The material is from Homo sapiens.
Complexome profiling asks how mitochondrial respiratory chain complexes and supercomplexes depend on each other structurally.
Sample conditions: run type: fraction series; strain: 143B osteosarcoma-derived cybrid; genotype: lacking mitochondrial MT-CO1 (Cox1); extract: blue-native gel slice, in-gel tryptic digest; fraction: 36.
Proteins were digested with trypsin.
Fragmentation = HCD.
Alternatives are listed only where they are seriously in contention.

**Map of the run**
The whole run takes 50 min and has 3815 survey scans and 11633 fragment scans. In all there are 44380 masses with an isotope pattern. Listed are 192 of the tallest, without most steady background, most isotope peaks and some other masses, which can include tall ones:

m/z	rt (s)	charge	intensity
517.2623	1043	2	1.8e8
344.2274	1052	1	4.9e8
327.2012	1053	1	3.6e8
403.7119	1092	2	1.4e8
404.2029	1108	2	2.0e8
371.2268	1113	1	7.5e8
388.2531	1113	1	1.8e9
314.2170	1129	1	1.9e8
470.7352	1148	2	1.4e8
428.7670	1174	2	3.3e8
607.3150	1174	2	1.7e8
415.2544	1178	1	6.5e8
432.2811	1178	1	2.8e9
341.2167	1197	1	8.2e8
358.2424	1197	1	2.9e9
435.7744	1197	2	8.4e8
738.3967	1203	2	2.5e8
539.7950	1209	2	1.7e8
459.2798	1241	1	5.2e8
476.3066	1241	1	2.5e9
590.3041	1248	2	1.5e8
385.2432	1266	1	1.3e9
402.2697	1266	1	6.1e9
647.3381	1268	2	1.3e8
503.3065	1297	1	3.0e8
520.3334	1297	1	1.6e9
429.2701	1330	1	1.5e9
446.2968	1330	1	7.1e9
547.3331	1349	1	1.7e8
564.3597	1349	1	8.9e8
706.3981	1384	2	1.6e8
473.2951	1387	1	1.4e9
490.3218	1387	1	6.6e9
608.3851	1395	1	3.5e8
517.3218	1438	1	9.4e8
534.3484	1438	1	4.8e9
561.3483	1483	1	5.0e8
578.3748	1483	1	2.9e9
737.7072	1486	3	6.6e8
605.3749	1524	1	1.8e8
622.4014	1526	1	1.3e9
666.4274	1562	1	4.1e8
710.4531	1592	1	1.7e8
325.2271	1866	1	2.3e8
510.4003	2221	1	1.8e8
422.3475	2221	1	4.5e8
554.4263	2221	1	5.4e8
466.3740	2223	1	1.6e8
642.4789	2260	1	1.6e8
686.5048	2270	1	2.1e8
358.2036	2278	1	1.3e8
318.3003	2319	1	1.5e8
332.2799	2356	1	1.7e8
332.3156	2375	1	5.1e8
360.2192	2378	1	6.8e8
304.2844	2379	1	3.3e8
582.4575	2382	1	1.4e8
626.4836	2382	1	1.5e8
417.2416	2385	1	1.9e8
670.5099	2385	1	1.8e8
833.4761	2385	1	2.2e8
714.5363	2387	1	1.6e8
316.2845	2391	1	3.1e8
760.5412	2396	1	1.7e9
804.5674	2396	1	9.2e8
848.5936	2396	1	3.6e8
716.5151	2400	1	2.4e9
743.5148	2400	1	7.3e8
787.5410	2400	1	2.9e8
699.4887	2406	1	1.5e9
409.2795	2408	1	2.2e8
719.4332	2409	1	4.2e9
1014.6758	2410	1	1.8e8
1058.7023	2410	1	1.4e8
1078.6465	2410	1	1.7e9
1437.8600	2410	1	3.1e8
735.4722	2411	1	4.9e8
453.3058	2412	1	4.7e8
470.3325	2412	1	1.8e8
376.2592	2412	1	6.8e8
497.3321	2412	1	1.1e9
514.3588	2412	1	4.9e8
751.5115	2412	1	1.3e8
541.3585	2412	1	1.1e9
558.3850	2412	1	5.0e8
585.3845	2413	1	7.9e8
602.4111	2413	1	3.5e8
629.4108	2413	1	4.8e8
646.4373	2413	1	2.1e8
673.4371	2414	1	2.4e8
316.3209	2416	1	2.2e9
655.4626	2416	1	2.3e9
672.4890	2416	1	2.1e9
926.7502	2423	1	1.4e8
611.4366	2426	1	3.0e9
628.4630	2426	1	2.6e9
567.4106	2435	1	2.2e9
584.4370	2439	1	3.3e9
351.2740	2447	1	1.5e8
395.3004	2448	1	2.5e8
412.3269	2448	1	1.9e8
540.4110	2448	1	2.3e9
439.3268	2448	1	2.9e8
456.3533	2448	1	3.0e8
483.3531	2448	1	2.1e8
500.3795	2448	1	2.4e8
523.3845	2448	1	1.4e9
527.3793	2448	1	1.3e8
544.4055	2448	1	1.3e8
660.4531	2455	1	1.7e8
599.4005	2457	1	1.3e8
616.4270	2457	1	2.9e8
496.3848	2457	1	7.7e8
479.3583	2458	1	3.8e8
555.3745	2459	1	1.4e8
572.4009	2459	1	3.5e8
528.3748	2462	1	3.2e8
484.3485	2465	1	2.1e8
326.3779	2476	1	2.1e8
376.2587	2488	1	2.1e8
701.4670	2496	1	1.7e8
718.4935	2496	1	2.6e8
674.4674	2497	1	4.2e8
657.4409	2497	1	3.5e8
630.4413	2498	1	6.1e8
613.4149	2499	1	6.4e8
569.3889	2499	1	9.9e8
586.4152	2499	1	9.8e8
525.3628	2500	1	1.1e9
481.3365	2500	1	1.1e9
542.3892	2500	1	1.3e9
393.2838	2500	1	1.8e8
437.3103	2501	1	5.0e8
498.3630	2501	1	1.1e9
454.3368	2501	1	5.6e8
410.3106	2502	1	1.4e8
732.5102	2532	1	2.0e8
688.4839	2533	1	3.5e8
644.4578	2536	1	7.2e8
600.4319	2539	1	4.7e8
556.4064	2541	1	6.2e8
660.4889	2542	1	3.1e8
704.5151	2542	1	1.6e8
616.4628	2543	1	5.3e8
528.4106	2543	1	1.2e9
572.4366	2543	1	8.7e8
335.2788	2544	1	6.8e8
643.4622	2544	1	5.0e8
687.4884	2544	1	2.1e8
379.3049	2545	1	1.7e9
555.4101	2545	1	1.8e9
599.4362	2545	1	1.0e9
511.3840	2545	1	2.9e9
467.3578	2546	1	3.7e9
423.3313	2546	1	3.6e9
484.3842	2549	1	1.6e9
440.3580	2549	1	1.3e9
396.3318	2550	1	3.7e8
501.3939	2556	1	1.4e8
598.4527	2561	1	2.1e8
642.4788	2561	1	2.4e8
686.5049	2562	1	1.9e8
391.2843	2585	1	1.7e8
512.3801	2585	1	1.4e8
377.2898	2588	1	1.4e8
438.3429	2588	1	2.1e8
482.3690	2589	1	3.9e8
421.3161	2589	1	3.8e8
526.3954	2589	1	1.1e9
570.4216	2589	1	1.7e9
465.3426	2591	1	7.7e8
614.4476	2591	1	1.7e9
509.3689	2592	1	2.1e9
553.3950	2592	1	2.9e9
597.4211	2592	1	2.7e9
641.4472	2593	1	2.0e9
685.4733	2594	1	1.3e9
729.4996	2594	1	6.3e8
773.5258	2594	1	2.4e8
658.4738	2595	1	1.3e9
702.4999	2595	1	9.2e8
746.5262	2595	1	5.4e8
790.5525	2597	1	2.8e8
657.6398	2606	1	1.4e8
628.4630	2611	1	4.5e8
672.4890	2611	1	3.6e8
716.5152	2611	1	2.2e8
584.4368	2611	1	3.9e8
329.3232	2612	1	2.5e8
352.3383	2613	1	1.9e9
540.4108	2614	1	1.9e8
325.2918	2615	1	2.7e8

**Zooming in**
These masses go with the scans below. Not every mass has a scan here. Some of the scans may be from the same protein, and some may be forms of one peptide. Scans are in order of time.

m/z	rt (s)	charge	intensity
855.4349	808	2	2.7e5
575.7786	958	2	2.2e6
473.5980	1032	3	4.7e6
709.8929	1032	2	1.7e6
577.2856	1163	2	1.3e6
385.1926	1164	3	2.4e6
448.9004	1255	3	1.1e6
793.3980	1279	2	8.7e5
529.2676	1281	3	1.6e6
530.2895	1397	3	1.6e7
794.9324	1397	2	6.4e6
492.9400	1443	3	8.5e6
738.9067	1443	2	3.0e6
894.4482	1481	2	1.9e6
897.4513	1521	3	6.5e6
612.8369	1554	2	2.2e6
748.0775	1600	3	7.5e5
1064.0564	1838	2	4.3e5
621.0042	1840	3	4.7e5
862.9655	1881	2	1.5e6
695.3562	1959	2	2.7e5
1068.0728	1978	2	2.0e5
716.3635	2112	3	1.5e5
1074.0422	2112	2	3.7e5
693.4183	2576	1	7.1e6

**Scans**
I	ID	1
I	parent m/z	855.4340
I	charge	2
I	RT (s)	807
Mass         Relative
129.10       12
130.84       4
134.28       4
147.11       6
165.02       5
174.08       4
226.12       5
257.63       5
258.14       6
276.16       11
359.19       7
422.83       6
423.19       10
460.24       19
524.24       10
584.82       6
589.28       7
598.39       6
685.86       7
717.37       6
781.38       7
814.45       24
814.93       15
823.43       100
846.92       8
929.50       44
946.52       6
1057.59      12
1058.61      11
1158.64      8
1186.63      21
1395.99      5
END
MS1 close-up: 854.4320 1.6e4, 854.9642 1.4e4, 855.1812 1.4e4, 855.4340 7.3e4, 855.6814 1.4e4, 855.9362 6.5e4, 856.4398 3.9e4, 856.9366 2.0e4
Suggested sequence: LGGK[Trimethyl]LSSEDKETM[Oxidation]EK [0.80]
Peak identities: 147.11 is y1; 276.16 is y2; 423.19 is y3; 524.24 is y4; 781.38 is y6; 598.39 is b6; 929.50 is b9; 1057.59 is b10; 1186.63 is b11; 129.10 is y1-18; 258.14 is y2-18; 359.19 is y3-64; 460.24 is y4-64; 589.28 is y5-64; 584.82 is b11-18^2; 1158.64 is a11; 823.43 is precursor-64^2; 846.92 is precursor-17^2

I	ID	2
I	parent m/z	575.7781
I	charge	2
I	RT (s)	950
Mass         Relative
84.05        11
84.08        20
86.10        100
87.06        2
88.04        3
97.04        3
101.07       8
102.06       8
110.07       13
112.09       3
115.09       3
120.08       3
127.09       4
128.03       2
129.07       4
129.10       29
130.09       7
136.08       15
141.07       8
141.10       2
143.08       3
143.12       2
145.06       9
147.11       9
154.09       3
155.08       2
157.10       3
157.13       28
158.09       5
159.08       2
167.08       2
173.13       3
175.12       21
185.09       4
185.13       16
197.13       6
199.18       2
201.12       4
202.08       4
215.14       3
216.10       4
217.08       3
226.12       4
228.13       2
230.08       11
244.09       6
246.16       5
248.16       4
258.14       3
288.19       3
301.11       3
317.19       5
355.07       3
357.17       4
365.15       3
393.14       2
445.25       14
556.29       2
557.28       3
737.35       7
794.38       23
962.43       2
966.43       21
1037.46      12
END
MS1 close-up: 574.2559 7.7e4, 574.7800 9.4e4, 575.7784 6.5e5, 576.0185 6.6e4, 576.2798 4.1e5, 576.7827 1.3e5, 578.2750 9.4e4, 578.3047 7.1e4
Suggested sequence: IAD[Carbamidomethyl]GYEQAAR [0.75]
Peak identities: 175.12 is y1; 246.16 is y2; 317.19 is y3; 445.25 is y4; 737.35 is y6; 794.38 is y7; 966.43 is y8; 1037.46 is y9; 185.13 is b2; 357.17 is b3; 158.09 is y1-17; 556.29 is y5-18; 157.13 is a2; 115.09 is internal AA-28; 143.08 is internal AA; 202.08 is internal D[Carbamidomethyl]G-28; 216.10 is internal AD[Carbamidomethyl]-28; 230.08 is internal D[Carbamidomethyl]G; 244.09 is internal AD[Carbamidomethyl]; 301.11 is internal AD[Carbamidomethyl]G; 393.14 is internal D[Carbamidomethyl]GY; 84.05 is immonium E-18; 86.10 is immonium L/I; 101.07 is immonium Q; 102.06 is immonium E; 112.09 is immonium R-17; 136.08 is immonium Y

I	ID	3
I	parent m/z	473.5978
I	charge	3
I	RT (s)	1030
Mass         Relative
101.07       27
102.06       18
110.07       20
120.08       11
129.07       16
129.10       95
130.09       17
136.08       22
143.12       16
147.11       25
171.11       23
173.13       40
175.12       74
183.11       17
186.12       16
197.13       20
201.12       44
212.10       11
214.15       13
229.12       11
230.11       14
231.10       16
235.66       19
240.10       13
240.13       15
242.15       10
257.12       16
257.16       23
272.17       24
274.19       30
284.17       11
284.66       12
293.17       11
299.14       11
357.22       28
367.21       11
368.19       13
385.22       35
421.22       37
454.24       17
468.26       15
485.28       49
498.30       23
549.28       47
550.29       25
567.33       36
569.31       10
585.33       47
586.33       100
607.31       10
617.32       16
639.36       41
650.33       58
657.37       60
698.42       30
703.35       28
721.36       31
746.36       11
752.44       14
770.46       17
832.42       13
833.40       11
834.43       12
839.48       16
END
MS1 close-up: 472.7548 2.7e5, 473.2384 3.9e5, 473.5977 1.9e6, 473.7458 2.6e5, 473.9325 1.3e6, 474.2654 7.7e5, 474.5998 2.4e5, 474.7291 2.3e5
Suggested sequence: KQQISLATQM[Oxidation]VR [0.99]
Peak identities: 175.12 is y1; 274.19 is y2; 421.22 is y3; 549.28 is y4; 650.33 is y5; 721.36 is y6; 257.16 is b2; 385.22 is b3; 498.30 is b4; 585.33 is b5; 293.17 is b5^2; 698.42 is b6; 485.28 is y4-64; 586.33 is y5-64; 657.37 is y6-64; 703.35 is y6-18; 770.46 is y7-64; 240.13 is b2-17; 120.08 is b2-18^2; 367.21 is b3-18; 368.19 is b3-17; 567.33 is b5-18; 284.17 is b5-18^2; 284.66 is b5-17^2; 357.22 is a3; 101.07 is immonium Q

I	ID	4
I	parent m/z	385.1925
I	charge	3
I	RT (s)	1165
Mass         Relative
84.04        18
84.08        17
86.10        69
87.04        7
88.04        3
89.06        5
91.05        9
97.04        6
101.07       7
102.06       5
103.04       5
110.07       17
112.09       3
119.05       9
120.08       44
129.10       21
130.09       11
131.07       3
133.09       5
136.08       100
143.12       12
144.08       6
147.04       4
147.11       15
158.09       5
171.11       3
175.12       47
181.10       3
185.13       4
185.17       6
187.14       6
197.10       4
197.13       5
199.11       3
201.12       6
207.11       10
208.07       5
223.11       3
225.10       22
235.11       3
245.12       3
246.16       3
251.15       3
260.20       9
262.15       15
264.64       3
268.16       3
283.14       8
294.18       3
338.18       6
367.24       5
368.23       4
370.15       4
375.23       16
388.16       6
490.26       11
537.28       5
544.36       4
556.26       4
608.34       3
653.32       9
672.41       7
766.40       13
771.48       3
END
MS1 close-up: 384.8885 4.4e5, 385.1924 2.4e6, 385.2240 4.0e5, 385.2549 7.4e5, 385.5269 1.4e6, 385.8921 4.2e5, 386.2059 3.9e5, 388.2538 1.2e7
Suggested sequence: YSHLYDLSR [0.99]
Peak identities: 175.12 is y1; 262.15 is y2; 375.23 is y3; 490.26 is y4; 653.32 is y5; 766.40 is y6; 388.16 is b3; 158.09 is y1-17; 245.12 is y2-17; 370.15 is b3-18; 223.11 is a2; 197.10 is internal SH-28; 201.12 is internal LS; 225.10 is internal SH; 251.15 is internal HL; 338.18 is internal SHL; 86.10 is immonium L/I; 88.04 is immonium D; 110.07 is immonium H; 112.09 is immonium R-17; 136.08 is immonium Y

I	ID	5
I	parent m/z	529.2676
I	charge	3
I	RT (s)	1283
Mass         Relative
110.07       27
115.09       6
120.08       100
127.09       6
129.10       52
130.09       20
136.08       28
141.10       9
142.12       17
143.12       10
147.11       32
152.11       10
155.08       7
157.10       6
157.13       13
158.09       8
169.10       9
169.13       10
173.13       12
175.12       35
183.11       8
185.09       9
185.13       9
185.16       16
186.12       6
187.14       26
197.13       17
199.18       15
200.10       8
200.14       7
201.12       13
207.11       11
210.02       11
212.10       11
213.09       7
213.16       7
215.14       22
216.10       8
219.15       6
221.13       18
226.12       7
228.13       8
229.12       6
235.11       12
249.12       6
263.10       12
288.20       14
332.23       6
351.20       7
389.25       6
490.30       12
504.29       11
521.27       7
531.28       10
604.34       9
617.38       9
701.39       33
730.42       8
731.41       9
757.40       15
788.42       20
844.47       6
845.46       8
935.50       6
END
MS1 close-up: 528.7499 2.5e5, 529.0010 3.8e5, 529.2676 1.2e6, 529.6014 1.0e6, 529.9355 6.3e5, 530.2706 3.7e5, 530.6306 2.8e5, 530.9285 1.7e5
Suggested sequence: LTFDSSFSPNTGK[Carbamidomethyl]K [0.90]
Peak identities: 147.11 is y1; 332.23 is y2; 389.25 is y3; 490.30 is y4; 604.34 is y5; 701.39 is y6; 351.20 is y6^2; 788.42 is y7; 935.50 is y8; 215.14 is b2; 129.10 is y1-18; 130.09 is y1-17; 197.13 is b2-18; 187.14 is a2; 120.08 is immonium F

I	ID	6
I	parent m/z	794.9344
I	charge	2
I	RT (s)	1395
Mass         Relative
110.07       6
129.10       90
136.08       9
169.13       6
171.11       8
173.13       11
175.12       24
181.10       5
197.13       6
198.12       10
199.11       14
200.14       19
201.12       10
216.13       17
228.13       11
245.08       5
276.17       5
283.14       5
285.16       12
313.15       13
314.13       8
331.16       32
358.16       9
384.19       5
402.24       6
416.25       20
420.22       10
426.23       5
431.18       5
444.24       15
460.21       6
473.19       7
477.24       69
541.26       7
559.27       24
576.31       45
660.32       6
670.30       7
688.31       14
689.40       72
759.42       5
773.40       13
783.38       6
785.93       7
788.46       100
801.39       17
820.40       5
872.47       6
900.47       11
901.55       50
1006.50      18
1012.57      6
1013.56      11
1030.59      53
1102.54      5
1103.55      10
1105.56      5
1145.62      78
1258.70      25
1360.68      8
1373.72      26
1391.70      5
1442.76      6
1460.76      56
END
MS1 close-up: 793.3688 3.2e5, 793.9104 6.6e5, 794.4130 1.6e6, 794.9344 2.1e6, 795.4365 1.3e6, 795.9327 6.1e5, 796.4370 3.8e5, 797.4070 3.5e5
Suggested sequence: KSDIDEIVLVGGSTR [0.99]
Peak identities: 175.12 is y1; 276.17 is y2; 420.22 is y4; 477.24 is y5; 576.31 is y6; 689.40 is y7; 788.46 is y8; 901.55 is y9; 1030.59 is y10; 1145.62 is y11; 1258.70 is y12; 1373.72 is y13; 1460.76 is y14; 216.13 is b2; 331.16 is b3; 444.24 is b4; 559.27 is b5; 688.31 is b6; 801.39 is b7; 900.47 is b8; 1013.56 is b9; 460.21 is y5-17; 1012.57 is y10-18; 1442.76 is y14-18; 198.12 is b2-18; 199.11 is b2-17; 313.15 is b3-18; 314.13 is b3-17; 426.23 is b4-18; 541.26 is b5-18; 670.30 is b6-18; 783.38 is b7-18; 416.25 is a4; 660.32 is a6; 773.40 is a7; 872.47 is a8; 785.93 is precursor-18^2; 245.08 is internal DE; 358.16 is internal IDE; 431.18 is internal SDID; 473.19 is internal DIDE

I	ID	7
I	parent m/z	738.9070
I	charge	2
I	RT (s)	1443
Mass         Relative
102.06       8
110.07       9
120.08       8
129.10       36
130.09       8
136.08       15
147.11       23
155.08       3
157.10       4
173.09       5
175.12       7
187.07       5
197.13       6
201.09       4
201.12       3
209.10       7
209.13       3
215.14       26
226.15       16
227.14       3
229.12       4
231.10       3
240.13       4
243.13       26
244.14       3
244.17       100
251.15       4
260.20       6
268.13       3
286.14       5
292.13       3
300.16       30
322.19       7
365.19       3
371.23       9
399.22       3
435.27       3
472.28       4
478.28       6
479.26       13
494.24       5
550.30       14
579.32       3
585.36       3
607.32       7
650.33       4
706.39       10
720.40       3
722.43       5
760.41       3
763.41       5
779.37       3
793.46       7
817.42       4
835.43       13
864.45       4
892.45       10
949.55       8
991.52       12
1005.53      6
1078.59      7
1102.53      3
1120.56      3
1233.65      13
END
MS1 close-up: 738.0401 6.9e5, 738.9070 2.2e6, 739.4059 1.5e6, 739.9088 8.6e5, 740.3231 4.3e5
Suggested sequence: LEGVEGVAHIIDPK [0.99]
Peak identities: 147.11 is y1; 244.17 is y2; 472.28 is y4; 585.36 is y5; 722.43 is y6; 793.46 is y7; 949.55 is y9; 1078.59 is y10; 243.13 is b2; 300.16 is b3; 399.22 is b4; 892.45 is b9; 1005.53 is b10; 1233.65 is b12; 129.10 is y1-18; 130.09 is y1-17; 226.15 is y2-18; 227.14 is y2-17; 215.14 is a2; 371.23 is a4; 157.10 is internal GV; 187.07 is internal EG; 201.12 is internal VE-28; 209.10 is internal AH; 229.12 is internal VE; 251.15 is internal HI; 268.13 is internal EGV-18; 286.14 is internal EGV; 322.19 is internal AHI; 365.19 is internal GVAH; 435.27 is internal AHII; 479.26 is internal HIID; 102.06 is immonium E; 110.07 is immonium H

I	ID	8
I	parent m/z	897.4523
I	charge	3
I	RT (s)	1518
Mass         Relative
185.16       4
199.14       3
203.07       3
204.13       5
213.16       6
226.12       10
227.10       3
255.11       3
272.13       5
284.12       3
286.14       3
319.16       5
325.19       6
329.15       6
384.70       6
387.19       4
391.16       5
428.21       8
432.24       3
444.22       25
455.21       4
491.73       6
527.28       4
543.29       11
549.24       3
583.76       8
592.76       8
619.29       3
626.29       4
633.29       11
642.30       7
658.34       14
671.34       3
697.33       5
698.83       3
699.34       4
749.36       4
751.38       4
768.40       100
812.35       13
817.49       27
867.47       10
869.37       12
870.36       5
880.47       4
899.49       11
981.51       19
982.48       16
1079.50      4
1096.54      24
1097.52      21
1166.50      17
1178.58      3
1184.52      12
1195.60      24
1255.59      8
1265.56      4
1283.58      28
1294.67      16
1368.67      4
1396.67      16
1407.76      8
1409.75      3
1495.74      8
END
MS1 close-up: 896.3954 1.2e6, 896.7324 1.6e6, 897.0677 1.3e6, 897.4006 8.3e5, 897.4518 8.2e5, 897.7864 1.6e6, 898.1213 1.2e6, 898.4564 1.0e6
Suggested sequence: DRPQEADGIDSVIVVDNVPQVGPDR [0.99]
Peak identities: 387.19 is y3; 444.22 is y4; 543.29 is y5; 671.34 is y6; 768.40 is y7; 384.70 is y7^2; 867.47 is y8; 981.51 is y9; 1096.54 is y10; 1195.60 is y11; 1294.67 is y12; 1407.76 is y13; 272.13 is b2; 626.29 is b5; 697.33 is b6; 812.35 is b7; 869.37 is b8; 491.73 is b9^2; 549.24 is b10^2; 1184.52 is b11; 592.76 is b11^2; 1283.58 is b12; 642.30 is b12^2; 1396.67 is b13; 698.83 is b13^2; 1495.74 is b14; 751.38 is y7-17; 1079.50 is y10-17; 1178.58 is y11-17; 255.11 is b2-17; 1166.50 is b11-18; 583.76 is b11-18^2; 1265.56 is b12-18; 633.29 is b12-18^2; 1255.59 is a12; 1368.67 is a13; 185.16 is internal VI-28; 199.14 is internal VV; 203.07 is internal DS; 213.16 is internal VI; 226.12 is internal PQ; 286.14 is internal DGI; 325.19 is internal VPQ; 329.15 is internal QEA; 428.21 is internal VVDN; 699.34 is b13^2 iso1

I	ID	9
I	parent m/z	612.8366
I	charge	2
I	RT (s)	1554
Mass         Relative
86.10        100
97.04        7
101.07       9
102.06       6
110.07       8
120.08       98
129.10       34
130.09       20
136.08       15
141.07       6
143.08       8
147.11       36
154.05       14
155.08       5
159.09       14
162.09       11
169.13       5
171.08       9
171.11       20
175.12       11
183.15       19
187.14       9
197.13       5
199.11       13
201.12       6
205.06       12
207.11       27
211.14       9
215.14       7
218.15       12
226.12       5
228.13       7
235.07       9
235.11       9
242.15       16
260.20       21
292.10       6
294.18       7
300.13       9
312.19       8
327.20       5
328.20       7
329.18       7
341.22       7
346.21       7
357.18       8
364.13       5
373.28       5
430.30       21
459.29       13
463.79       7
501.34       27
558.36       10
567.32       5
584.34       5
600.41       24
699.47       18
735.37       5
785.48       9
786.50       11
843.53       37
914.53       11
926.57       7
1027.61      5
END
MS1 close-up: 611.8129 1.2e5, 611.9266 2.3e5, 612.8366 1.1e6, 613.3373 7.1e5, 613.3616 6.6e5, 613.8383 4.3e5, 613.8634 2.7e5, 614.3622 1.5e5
Suggested sequence: FSM[Oxidation]GSVVAGLLK [0.99]
Peak identities: 147.11 is y1; 260.20 is y2; 373.28 is y3; 430.30 is y4; 501.34 is y5; 600.41 is y6; 699.47 is y7; 786.50 is y8; 843.53 is y9; 235.11 is b2; 129.10 is y1-18; 130.09 is y1-17; 926.57 is y10-64; 364.13 is b3-18; 207.11 is a2; 171.11 is internal VA; 205.06 is internal M[Oxidation]G; 228.13 is internal VAG; 235.07 is internal SM[Oxidation]; 242.15 is internal AGL; 292.10 is internal SM[Oxidation]G; 327.20 is internal VVAG; 341.22 is internal VAGL; 86.10 is immonium L/I; 120.08 is immonium F

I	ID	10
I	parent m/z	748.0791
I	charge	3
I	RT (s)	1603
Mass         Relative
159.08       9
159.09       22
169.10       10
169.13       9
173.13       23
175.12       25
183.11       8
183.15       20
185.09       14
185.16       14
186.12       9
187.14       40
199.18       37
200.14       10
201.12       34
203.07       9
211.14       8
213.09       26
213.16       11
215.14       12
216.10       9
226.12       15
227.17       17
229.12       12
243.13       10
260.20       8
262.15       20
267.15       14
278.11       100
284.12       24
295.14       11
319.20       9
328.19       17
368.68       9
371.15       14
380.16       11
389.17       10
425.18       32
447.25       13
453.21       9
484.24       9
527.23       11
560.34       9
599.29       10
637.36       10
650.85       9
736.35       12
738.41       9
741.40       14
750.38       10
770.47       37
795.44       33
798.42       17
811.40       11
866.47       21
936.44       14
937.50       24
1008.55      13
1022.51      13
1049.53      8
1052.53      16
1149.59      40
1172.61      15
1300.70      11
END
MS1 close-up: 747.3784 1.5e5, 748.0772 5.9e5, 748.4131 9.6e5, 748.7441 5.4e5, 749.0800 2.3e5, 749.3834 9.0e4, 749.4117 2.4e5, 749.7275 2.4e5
Suggested sequence: ISDSVLVDIKD[Carbamidomethyl]TEPLIQTAK [0.20]; or ISDSVLVDIKDTE[Carbamidomethyl]PLIQTAK [0.15]
These differ only in where the modification sits.
Peak identities (best match): 319.20 is y3; 447.25 is y4; 560.34 is y5; 770.47 is y7; 1172.61 is y10; 1300.70 is y11; 650.85 is y11^2; 201.12 is b2; 200.14 is y2-18; 183.11 is b2-18; 484.24 is b5-18; 173.13 is a2

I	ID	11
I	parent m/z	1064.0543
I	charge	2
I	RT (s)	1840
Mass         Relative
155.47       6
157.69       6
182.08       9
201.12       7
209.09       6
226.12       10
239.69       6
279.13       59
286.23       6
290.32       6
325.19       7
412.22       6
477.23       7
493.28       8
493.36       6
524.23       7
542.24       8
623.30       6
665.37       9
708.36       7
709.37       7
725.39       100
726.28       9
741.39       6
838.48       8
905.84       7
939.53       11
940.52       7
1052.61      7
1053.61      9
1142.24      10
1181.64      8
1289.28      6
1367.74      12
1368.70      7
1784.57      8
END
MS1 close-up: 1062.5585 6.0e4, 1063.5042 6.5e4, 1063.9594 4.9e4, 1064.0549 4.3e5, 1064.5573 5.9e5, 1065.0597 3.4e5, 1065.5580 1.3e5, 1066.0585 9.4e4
Suggested sequence: DLTTELSWELTIPPEVQR [0.90]
Peak identities: 725.39 is y6; 838.48 is y7; 939.53 is y8; 1052.61 is y9; 1181.64 is y10; 1367.74 is y11; 708.36 is y6-17; 542.24 is b5-18; 201.12 is a2; 1053.61 is y9 iso1

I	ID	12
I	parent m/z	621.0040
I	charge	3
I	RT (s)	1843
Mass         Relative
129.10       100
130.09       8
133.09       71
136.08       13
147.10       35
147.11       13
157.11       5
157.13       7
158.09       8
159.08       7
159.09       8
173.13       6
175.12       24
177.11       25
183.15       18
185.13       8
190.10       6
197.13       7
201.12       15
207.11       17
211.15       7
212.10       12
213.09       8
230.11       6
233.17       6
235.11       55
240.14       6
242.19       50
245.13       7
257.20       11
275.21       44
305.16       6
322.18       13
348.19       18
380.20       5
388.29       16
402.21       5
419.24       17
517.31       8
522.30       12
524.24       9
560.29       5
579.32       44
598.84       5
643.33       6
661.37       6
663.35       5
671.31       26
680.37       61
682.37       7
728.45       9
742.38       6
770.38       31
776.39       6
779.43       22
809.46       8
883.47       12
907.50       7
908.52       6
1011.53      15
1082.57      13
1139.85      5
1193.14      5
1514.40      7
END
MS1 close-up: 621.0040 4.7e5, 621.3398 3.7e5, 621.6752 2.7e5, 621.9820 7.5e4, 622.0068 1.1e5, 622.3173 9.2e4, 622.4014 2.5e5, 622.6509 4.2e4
Suggested sequence: DALSHFVIAGAVTGSLFR [0.99]
Peak identities: 175.12 is y1; 522.30 is y4; 579.32 is y5; 680.37 is y6; 779.43 is y7; 907.50 is y9; 524.24 is b5; 671.31 is b6; 770.38 is b7; 883.47 is b8; 1011.53 is b10; 1082.57 is b11; 157.11 is y1-18; 158.09 is y1-17; 305.16 is y2-17; 663.35 is y6-17; 159.08 is a2; 348.19 is internal SLF

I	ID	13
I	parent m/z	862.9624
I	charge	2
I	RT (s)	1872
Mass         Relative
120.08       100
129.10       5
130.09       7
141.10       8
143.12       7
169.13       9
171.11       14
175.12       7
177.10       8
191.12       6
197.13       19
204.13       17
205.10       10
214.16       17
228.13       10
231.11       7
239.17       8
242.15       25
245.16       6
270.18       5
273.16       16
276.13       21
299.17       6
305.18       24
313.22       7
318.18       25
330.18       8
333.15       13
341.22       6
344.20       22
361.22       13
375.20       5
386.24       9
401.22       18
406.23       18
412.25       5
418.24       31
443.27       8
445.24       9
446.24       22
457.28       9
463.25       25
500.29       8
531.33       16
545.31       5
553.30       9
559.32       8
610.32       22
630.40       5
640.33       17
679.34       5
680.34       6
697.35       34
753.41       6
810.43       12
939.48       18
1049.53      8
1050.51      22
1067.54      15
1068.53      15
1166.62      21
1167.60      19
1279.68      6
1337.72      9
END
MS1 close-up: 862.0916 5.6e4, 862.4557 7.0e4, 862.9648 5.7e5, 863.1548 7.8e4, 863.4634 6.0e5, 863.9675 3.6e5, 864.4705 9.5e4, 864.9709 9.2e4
Suggested sequence: unidentified

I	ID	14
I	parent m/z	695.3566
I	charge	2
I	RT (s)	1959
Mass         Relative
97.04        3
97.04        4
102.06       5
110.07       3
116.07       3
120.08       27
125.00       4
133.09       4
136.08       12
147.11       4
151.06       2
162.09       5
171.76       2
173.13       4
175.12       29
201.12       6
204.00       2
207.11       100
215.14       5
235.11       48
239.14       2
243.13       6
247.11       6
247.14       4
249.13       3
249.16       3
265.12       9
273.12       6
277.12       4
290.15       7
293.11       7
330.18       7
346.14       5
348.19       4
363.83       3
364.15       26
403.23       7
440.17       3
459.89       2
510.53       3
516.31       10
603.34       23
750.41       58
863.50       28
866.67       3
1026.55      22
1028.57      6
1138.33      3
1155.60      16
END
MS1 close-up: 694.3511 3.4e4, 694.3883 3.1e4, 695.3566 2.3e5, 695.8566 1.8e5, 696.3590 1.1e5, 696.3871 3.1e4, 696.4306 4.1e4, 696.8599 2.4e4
Suggested sequence: SFEYLFSLIDR [0.99]
Peak identities: 175.12 is y1; 290.15 is y2; 403.23 is y3; 516.31 is y4; 603.34 is y5; 750.41 is y6; 863.50 is y7; 1026.55 is y8; 1155.60 is y9; 235.11 is b2; 364.15 is b3; 273.12 is y2-17; 346.14 is b3-18; 207.11 is a2; 173.13 is internal SL-28; 201.12 is internal SL; 265.12 is internal EY-28; 277.12 is internal FE; 293.11 is internal EY; 330.18 is internal LFS-18; 348.19 is internal LFS; 102.06 is immonium E; 120.08 is immonium F; 136.08 is immonium Y

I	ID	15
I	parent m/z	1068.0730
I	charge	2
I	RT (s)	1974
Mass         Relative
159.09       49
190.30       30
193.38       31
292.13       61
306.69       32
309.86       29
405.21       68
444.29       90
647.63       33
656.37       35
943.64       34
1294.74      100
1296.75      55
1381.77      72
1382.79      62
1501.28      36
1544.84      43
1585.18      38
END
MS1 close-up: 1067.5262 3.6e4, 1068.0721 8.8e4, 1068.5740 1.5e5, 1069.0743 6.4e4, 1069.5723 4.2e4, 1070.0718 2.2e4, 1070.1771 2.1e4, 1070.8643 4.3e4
Suggested sequence: QYIWYSPAPFLLPDGLVR [0.90]
Peak identities: 444.29 is y4; 656.37 is y6; 1294.74 is y12; 1381.77 is y13; 1544.84 is y14; 292.13 is b2; 405.21 is b3; 159.09 is immonium W

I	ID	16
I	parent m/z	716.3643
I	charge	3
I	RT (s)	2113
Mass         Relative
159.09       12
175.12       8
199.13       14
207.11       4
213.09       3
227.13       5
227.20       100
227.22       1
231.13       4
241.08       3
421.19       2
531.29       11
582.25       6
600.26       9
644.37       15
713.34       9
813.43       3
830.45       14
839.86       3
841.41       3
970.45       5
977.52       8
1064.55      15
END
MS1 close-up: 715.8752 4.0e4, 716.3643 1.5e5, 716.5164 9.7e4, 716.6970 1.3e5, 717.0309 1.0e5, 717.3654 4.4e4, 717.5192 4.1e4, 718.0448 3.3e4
Suggested sequence: DPASGTALQEISFWLNLER [0.99]
Peak identities: 175.12 is y1; 531.29 is y4; 644.37 is y5; 830.45 is y6; 977.52 is y7; 1064.55 is y8; 213.09 is b2; 600.26 is b7; 713.34 is b8; 841.41 is b9; 970.45 is b10; 813.43 is y6-17; 582.25 is b7-18; 421.19 is internal SFW; 159.09 is immonium W

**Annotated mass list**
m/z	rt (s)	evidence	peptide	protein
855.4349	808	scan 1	LGGK[Trimethyl]LSSEDKETM[Oxidation]EK (uncertain)	HSPA5, if the peptide is right
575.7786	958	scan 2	IAD[Carbamidomethyl]GYEQAAR (uncertain)	CCT5, if the peptide is right
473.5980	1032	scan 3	KQQISLATQM[Oxidation]VR	CCT5
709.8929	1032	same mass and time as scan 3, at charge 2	KQQISLATQM[Oxidation]VR	CCT5
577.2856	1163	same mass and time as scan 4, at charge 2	YSHLYDLSR	NBAS
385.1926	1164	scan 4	YSHLYDLSR	NBAS
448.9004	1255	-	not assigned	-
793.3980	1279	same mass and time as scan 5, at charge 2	LTFDSSFSPNTGK[Carbamidomethyl]K	VDAC1
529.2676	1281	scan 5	LTFDSSFSPNTGK[Carbamidomethyl]K	VDAC1
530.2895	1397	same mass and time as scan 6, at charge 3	KSDIDEIVLVGGSTR	HSPA5
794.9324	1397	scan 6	KSDIDEIVLVGGSTR	HSPA5
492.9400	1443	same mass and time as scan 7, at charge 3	LEGVEGVAHIIDPK	DYNC1H1
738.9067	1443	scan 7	LEGVEGVAHIIDPK	DYNC1H1
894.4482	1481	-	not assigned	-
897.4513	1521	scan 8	DRPQEADGIDSVIVVDNVPQVGPDR	EIF3B
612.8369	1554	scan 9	FSM[Oxidation]GSVVAGLLK	ACAD9
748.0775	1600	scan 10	ISDSVLVDIKD[Carbamidomethyl]TEPLIQTAK (only a guess)	CCT5, if the peptide is right
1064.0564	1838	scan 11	DLTTELSWELTIPPEVQR	EMC1
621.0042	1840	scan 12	DALSHFVIAGAVTGSLFR	TIMMDC1
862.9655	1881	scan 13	not assigned	-
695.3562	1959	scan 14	SFEYLFSLIDR	KIF15
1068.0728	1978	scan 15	QYIWYSPAPFLLPDGLVR	NBAS
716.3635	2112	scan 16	DPASGTALQEISFWLNLER	DYNC1H1
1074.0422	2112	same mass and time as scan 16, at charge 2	DPASGTALQEISFWLNLER	DYNC1H1
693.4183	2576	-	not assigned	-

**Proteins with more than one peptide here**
- Scans 4 and 15: 2 peptides of NBAS subunit of NRZ tethering complex (NBAS, A2RRP1). These scans cover residues 65-82 and 1987-1995 of its 2371 residues.
- Scans 7 and 16: 2 peptides of Cytoplasmic dynein 1 heavy chain 1 (DYNC1H1, Q14204). These scans cover residues 265-283 and 2244-2257 of its 4646 residues.